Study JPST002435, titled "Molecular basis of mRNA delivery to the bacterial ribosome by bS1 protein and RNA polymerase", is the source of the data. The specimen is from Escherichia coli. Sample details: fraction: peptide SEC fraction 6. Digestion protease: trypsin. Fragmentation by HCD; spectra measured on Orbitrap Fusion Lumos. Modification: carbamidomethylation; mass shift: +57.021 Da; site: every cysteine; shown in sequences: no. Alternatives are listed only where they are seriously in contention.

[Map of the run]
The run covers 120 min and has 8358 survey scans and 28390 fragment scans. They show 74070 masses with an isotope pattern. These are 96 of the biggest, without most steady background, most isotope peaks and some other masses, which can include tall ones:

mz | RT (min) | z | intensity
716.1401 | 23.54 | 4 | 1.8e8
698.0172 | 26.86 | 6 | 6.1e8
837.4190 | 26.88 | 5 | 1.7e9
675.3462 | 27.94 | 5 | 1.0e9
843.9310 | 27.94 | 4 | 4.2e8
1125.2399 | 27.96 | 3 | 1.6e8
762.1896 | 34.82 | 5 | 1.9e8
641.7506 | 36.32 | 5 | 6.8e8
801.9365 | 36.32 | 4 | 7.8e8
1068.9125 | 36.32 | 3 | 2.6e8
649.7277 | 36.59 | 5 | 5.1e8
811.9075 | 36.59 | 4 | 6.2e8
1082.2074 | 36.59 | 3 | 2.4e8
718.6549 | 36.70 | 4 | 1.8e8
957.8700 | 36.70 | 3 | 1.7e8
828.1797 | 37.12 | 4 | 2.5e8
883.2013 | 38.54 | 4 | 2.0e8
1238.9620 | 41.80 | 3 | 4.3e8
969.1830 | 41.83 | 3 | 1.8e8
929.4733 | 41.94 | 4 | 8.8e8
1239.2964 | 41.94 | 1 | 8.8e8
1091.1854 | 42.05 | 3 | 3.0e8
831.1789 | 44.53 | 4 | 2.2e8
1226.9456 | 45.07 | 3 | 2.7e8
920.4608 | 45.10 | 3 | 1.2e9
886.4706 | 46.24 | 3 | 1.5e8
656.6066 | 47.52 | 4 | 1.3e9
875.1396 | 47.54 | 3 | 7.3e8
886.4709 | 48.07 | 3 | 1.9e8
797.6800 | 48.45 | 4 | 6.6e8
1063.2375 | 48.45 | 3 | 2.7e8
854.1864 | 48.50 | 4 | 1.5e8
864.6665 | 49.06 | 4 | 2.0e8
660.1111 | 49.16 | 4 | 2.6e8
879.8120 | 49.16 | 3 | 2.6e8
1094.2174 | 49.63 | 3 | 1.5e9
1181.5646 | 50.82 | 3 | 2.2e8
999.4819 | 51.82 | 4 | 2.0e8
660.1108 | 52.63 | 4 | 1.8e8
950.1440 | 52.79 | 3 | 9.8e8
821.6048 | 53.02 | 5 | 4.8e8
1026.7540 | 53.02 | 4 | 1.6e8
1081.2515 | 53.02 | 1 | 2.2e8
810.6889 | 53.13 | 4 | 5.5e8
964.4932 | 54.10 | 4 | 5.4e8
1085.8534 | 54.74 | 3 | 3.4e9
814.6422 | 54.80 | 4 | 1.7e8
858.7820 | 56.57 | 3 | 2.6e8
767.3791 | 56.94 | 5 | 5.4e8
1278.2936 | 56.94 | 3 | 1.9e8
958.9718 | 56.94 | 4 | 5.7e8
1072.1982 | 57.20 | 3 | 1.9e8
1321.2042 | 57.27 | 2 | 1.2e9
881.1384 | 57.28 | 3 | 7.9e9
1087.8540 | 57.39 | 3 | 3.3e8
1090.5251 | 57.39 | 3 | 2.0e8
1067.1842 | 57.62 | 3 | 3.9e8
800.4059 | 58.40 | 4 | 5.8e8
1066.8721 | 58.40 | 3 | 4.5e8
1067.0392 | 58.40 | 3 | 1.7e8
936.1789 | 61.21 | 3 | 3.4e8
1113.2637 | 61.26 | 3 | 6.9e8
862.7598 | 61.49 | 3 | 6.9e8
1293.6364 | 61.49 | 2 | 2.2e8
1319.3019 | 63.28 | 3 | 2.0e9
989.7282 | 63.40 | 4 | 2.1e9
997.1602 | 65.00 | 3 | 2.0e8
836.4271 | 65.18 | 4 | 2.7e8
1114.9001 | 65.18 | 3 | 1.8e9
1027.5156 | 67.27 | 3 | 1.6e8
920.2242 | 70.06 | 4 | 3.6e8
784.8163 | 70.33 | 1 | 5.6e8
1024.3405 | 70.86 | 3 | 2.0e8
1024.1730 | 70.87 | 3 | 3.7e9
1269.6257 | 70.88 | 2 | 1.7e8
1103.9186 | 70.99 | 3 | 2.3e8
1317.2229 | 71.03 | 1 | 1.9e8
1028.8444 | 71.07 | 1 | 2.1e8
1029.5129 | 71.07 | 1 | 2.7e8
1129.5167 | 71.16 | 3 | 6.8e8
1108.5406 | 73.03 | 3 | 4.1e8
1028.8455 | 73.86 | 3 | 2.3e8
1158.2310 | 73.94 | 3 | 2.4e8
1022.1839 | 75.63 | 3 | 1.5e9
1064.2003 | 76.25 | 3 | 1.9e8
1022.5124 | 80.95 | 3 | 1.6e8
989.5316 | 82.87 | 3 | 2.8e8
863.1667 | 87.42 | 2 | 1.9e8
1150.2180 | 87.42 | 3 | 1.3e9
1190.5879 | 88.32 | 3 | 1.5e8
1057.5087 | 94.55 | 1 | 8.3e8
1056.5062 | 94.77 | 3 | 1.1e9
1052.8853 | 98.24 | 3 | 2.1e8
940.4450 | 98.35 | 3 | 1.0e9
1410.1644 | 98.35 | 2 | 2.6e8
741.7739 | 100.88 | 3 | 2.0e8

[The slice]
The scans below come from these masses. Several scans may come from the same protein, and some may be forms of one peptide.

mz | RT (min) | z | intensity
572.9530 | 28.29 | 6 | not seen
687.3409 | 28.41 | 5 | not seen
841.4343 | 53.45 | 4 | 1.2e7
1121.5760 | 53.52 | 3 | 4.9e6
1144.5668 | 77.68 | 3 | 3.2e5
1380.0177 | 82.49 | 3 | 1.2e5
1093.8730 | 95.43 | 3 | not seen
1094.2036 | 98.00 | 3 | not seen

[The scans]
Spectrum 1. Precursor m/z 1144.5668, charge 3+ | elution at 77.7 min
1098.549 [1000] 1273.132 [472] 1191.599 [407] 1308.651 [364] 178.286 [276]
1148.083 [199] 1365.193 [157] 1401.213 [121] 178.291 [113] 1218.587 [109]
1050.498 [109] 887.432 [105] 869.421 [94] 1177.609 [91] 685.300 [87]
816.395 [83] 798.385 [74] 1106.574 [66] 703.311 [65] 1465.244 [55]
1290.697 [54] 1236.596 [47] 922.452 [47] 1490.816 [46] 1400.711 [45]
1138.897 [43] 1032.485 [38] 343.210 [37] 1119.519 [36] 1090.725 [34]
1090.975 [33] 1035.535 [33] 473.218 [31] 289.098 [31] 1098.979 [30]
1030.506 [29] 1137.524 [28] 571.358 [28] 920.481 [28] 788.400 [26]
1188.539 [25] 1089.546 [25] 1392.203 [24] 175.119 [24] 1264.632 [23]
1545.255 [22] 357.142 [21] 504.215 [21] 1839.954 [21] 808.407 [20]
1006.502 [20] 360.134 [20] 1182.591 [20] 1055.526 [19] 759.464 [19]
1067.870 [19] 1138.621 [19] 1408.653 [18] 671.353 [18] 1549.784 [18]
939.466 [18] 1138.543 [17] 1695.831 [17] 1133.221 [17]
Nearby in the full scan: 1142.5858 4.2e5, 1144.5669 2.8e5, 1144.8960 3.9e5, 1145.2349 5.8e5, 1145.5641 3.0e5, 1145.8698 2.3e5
Peak annotations: y20^2+ = 1098.549; y23^2+ = 1273.132; y22^2+ = 1191.599; y24^2+ = 1308.651; y21^2+ = 1148.083; y25^2+ = 1365.193; y26^2+ isotope = 1401.213; b11-18 = 1218.587; b9 = 1050.498; b8 = 887.432; b8-18 = 869.421; y11 = 1177.609; b6-18 = 685.300; b7 = 816.395; b7-18 = 798.385; y10 = 1106.574; b6 = 703.311; y12 = 1290.697; b11 = 1236.596; y8 = 922.452; y14 = 1490.816; y26^2+ = 1400.711; precursor-17^3+ = 1138.897; b9-18 = 1032.485; y3 = 343.210; b10-18 = 1119.519; y9 = 1035.535; LCQA internal = 473.218; CQ internal = 289.098; b10 = 1137.524; y16^2+ = 920.481; a7 = 788.400; y10-17 = 1089.546; y26-17^2+ = 1392.203; y1 = 175.119; b28^2+ = 1545.255; PSGD internal = 357.142; b4 = 504.215; y16 = 1839.954; y7 = 808.407; y18^2+ = 1006.502; CQA internal = 360.134; y22-18^2+ = 1182.591; y29^3+ = 1067.870; y6 = 671.353
Call: ETLCQALAYSVPSGDWYSLLAALNHEQAPAR - high

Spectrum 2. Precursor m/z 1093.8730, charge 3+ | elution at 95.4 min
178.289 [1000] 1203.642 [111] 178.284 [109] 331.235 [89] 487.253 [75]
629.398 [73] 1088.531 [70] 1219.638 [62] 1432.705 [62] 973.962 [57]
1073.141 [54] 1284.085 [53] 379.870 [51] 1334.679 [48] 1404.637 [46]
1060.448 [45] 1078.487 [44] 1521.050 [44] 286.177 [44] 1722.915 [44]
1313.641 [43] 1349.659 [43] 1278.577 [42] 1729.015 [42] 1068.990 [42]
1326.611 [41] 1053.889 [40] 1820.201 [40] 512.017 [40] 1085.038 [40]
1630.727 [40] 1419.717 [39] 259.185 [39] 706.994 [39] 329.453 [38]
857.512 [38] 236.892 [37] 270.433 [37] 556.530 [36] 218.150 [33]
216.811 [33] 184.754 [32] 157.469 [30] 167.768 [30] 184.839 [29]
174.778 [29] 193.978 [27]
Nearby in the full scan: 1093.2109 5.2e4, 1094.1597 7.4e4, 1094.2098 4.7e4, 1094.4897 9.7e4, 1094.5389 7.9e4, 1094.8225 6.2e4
Peak annotations: y12 = 1203.642; y3 = 331.235; y7 = 629.398; y13 = 1334.679; b3 = 286.177; y9 = 857.512; y2 = 218.150
Call: TLAMPADTNANGDIFGGWLMSQMDIGGAILAK - low

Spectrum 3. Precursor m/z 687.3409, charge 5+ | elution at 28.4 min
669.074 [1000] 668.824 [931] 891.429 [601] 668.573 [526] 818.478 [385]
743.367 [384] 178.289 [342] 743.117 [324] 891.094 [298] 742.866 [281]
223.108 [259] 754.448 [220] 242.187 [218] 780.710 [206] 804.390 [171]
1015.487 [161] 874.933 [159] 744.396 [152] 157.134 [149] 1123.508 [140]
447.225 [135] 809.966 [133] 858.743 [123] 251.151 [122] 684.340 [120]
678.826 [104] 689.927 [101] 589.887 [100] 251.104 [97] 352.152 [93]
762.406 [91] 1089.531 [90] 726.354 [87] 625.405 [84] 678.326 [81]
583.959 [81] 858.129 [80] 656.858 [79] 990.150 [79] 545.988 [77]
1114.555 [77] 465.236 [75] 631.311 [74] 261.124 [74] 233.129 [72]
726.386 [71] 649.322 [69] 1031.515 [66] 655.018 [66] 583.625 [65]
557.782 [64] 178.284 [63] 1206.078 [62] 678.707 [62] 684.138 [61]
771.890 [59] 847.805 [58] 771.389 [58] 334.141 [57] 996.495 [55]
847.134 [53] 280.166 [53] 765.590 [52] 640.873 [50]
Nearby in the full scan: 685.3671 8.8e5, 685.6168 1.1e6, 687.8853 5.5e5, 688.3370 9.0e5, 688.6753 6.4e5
Peak annotations: y22^3+ isotope = 891.429; y22^3+ = 891.094; a2 = 223.108; y19^3+ = 780.710; y20^3+ = 804.390; y14^2+ = 874.933; b7-18 = 744.396; b4-18 = 447.225; y21^3+ = 858.743; y11^2+ = 684.340; b2 = 251.104; b3 = 352.152; b7 = 762.406; y18^3+ = 726.354; y14^3+ isotope = 583.959; y25^3+ = 990.150; b4 = 465.236; b6-18 = 631.311; b6 = 649.322; y17^2+ = 1031.515; y14^3+ = 583.625; y20^2+ = 1206.078; b3-18 = 334.141; y8 = 996.495
Call: SYTLPSLPYAYDALEPHFDKQTMEIHHTK - fairly high

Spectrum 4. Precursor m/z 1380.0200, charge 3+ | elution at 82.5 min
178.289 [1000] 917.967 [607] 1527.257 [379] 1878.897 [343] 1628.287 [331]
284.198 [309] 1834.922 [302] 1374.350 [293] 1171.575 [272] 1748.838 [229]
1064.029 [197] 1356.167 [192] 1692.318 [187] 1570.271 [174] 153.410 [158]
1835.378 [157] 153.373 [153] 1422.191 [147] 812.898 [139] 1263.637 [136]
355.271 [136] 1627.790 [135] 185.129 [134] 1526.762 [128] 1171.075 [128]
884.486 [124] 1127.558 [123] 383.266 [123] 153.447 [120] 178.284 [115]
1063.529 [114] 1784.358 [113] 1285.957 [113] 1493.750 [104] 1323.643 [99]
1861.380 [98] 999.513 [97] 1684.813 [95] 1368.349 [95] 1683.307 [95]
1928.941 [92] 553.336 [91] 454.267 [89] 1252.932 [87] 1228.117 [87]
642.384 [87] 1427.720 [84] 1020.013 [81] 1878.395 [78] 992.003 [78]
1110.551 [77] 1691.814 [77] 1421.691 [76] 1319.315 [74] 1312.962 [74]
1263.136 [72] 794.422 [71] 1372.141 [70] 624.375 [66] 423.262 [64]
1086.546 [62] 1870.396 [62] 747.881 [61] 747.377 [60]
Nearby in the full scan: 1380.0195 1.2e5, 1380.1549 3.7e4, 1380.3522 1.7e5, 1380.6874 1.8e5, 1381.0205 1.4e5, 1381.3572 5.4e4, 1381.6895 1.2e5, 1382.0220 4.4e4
Peak annotations: y15^2+ = 917.967; y28^2+ isotope = 1527.257; y30^2+ isotope = 1628.287; b3 = 284.198; y15 = 1834.922; precursor-17^3+ = 1374.350; y21^2+ isotope = 1171.575; y32^2+ = 1748.838; y18^2+ isotope = 1064.029; y25^2+ = 1356.167; y31^2+ isotope = 1692.318; y29^2+ = 1570.271; y26^2+ isotope = 1422.191; y13^2+ = 812.898; y23^2+ isotope = 1263.637; a4 = 355.271; y30^2+ = 1627.790; b2 = 185.129; y28^2+ = 1526.762; y21^2+ = 1171.075; b9 = 884.486; y20^2+ = 1127.558; b4 = 383.266; y18^2+ = 1063.529; y33^2+ = 1784.358; y12 = 1493.750; y10 = 1323.643; b10 = 999.513; b17 = 1684.813; y31-17^2+ = 1683.307; b6-18 = 553.336; b7 = 642.384; b14 = 1427.720; y17^2+ = 1020.013; y35^2+ = 1878.395; y31^2+ = 1691.814; y26^2+ = 1421.691; y23^2+ = 1263.136; y6 = 794.422; b7-18 = 624.375; y3 = 423.262; b11 = 1086.546; y12^2+ isotope = 747.881; y12^2+ = 747.377
Call: LAVVSTANQDSPLMGEAISGASGFPIMGLDVWEHAYYLK - high

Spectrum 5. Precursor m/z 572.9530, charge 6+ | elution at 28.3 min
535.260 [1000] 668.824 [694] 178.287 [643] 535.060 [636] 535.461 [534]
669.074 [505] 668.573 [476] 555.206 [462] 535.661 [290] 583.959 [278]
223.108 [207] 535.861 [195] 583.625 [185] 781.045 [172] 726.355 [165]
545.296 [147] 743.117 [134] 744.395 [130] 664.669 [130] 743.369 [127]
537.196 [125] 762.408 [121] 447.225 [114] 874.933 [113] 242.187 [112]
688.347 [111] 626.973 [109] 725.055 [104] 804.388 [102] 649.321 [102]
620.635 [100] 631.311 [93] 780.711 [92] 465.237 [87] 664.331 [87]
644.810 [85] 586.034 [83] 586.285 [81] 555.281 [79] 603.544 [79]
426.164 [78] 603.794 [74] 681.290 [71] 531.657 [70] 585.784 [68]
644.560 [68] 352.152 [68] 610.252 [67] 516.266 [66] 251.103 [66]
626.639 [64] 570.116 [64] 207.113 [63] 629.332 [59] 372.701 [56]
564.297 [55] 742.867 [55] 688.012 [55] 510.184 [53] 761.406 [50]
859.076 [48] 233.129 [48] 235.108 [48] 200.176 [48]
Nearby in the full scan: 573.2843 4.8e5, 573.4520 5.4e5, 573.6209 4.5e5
The same neutral mass as scan 3, in a different charge state and at about the same time. The peaks in common include scan 3's b4, b6, b7, y14^2+, y14^3+, y18^3+, y19^3+ and y20^3+.
Peak annotations: y14^3+ isotope = 583.959; a2 = 223.108; y14^3+ = 583.625; y19^3+ isotope = 781.045; y18^3+ = 726.355; b7-18 = 744.395; y16^3+ isotope = 664.669; b7 = 762.408; b4-18 = 447.225; y14^2+ = 874.933; y17^3+ isotope = 688.347; y15^3+ isotope = 626.973; y20^3+ = 804.388; b6 = 649.321; b6-18 = 631.311; y19^3+ = 780.711; b4 = 465.237; y16^3+ = 664.331; b3 = 352.152; b2 = 251.103; y15^3+ = 626.639; precursor-17^6+ = 570.116; y17^3+ = 688.012
Call: SYTLPSLPYAYDALEPHFDKQTMEIHHTK - fairly high

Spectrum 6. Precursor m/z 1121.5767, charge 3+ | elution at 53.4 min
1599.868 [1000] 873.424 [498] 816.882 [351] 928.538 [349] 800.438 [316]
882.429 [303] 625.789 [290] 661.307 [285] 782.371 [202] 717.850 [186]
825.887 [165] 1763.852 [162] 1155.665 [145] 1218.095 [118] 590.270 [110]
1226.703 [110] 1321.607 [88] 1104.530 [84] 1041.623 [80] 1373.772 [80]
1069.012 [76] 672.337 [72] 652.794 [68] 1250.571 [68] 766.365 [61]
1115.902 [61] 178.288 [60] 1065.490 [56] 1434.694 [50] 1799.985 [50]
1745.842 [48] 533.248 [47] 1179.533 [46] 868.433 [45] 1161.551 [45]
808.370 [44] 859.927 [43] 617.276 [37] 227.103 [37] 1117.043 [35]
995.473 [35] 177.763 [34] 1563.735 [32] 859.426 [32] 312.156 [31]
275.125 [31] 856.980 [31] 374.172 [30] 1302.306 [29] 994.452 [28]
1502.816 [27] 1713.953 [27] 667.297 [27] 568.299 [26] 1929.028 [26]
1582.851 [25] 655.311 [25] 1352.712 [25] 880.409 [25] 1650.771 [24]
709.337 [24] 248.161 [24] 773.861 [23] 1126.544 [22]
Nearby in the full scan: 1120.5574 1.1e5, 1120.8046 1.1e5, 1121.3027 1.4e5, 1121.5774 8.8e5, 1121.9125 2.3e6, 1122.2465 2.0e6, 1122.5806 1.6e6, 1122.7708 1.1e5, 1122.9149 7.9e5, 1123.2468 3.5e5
Peak annotations: y14 = 1599.868; b16-18^2+ = 873.424; b15-18^2+ = 816.882; y8 = 928.538; y14^2+ = 800.438; b16^2+ = 882.429; b11^2+ = 625.789; b12^2+ = 661.307; b14^2+ = 782.371; b13^2+ = 717.850; b15^2+ = 825.887; b16 = 1763.852; y10 = 1155.665; b22^2+ = 1218.095; b10^2+ = 590.270; y11 = 1226.703; b12 = 1321.607; b20^2+ = 1104.530; y9 = 1041.623; y12 = 1373.772; b19^2+ = 1069.012; PEFANL internal = 672.337; b12-17^2+ = 652.794; b11 = 1250.571; b6 = 766.365; precursor-17^3+ = 1115.902; b9 = 1065.490; b13 = 1434.694; y16 = 1799.985; b16-18 = 1745.842; b9^2+ = 533.248; b10 = 1179.533; b21^2+ = 1161.551; b11-17^2+ = 617.276; PE internal = 227.103; b18^2+ = 995.473; b14 = 1563.735; b2 = 275.125; y15^2+ = 856.980; PEF internal = 374.172; b8 = 994.452; y13 = 1502.816; b5 = 667.297; PVEEL internal = 568.299; y17 = 1929.028; y14-17 = 1582.851; b7 = 880.409; b15 = 1650.771; b13-17^2+ = 709.337; y2 = 248.161; b14-17^2+ = 773.861
Call: HHQTYVNNANAALESLPEFANLPVEELITK - high

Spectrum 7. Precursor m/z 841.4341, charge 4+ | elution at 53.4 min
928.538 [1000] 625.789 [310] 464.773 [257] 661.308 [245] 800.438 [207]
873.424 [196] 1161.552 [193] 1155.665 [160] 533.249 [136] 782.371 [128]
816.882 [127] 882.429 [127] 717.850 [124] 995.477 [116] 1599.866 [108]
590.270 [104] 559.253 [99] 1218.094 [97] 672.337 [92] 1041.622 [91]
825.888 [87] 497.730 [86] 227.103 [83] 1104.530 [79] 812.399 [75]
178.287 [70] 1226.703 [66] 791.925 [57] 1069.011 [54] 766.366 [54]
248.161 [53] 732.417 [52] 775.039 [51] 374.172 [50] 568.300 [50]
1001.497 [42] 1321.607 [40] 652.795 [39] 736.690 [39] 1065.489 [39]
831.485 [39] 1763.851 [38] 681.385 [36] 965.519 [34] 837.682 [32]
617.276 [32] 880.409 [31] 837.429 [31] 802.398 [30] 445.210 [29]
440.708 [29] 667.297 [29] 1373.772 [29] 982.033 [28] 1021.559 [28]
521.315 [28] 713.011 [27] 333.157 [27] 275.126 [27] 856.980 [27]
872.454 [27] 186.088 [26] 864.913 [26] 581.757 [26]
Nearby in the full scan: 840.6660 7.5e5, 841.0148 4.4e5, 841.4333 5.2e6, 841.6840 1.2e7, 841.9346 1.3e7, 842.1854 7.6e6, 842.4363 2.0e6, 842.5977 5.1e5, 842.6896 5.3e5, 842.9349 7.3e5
The same neutral mass as scan 6, at another charge and at about the same time. Shared peaks include scan 6's y8, y9, y10, y11, y12, y14, y14^2+ and y15^2+.
Peak annotations: y8 = 928.538; b11^2+ = 625.789; y8^2+ = 464.773; b12^2+ = 661.308; y14^2+ = 800.438; b16-18^2+ = 873.424; b21^2+ = 1161.552; y10 = 1155.665; b9^2+ = 533.249; b14^2+ = 782.371; b15-18^2+ = 816.882; b16^2+ = 882.429; b13^2+ = 717.850; b18^2+ = 995.477; y14 = 1599.866; b10^2+ = 590.270; PEFAN internal = 559.253; b22^2+ = 1218.094; PEFANL internal = 672.337; y9 = 1041.622; b15^2+ = 825.888; b8^2+ = 497.730; PE internal = 227.103; b20^2+ = 1104.530; b22^3+ = 812.399; y11 = 1226.703; y14-17^2+ = 791.925; b19^2+ = 1069.011; b6 = 766.366; y2 = 248.161; y6 = 732.417; PEF internal = 374.172; PVEEL internal = 568.300; b27^3+ = 1001.497; b12 = 1321.607; b12-17^2+ = 652.795; b20^3+ = 736.690; b9 = 1065.489; y7 = 831.485; b16 = 1763.851; PVEELI internal = 681.385; b11-17^2+ = 617.276; b7 = 880.409; PEFA internal = 445.210; b7^2+ = 440.708; b5 = 667.297; y12 = 1373.772; y18^2+ = 1021.559; y9^2+ = 521.315; b19^3+ = 713.011; FAN internal = 333.157; b2 = 275.126; y15^2+ = 856.980; NA internal = 186.088; b10-17^2+ = 581.757
Call: HHQTYVNNANAALESLPEFANLPVEELITK - high

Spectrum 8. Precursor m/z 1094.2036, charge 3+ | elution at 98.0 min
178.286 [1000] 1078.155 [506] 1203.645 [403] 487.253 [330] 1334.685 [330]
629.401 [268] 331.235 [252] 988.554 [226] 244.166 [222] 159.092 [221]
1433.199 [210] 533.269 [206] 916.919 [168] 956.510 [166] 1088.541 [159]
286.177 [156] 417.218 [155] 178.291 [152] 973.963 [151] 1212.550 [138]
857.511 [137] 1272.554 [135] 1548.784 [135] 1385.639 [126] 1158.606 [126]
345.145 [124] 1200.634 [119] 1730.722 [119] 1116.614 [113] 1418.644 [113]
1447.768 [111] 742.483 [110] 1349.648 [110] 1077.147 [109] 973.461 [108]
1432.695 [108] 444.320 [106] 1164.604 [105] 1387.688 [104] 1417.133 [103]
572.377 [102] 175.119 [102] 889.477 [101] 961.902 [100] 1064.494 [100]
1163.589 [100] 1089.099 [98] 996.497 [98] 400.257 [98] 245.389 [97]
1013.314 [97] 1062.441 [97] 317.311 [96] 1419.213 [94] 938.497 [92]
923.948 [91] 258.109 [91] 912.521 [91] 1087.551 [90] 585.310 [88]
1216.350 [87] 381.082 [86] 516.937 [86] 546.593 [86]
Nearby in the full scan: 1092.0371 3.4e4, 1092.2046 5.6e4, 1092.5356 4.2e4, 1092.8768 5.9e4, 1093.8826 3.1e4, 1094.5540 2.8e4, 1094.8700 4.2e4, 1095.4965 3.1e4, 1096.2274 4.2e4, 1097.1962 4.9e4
Peak annotations: y12 = 1203.645; y13 = 1334.685; y7 = 629.401; y3 = 331.235; y10 = 988.554; imm(W) = 159.092; b3 = 286.177; b4 = 417.218; y9 = 857.511; b13 = 1272.554; b14 = 1385.639; y11 = 1116.614; y14 = 1447.768; y8 = 742.483; y4 = 444.320; y6 = 572.377; b6 = 585.310
Call: TLAMPADTNANGDIFGGWLMSQMDIGGAILAK picked at isotope +1 - high

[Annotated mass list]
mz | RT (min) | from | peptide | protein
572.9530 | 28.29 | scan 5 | SYTLPSLPYAYDALEPHFDKQTMEIHHTK | sodA
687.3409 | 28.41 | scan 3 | SYTLPSLPYAYDALEPHFDKQTMEIHHTK | sodA
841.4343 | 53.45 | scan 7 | HHQTYVNNANAALESLPEFANLPVEELITK | sodA
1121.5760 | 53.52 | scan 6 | HHQTYVNNANAALESLPEFANLPVEELITK | sodA
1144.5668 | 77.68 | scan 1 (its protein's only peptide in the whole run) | ETLCQALAYSVPSGDWYSLLAALNHEQAPAR | holB (rests on one peptide)
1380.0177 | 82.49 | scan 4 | LAVVSTANQDSPLMGEAISGASGFPIMGLDVWEHAYYLK | sodA
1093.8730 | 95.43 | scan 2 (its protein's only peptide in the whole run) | TLAMPADTNANGDIFGGWLMSQMDIGGAILAK (uncertain) | yciA, if the peptide is right (rests on one peptide)
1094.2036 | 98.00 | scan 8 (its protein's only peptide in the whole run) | TLAMPADTNANGDIFGGWLMSQMDIGGAILAK picked at isotope +1 | yciA (rests on one peptide)

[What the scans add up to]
- Scans 3, 4, 5, 6 and 7: 3 peptides of Superoxide dismutase [Mn] (sodA, P00448). These scans cover residues 2-60 and 139-177 of its 206 residues.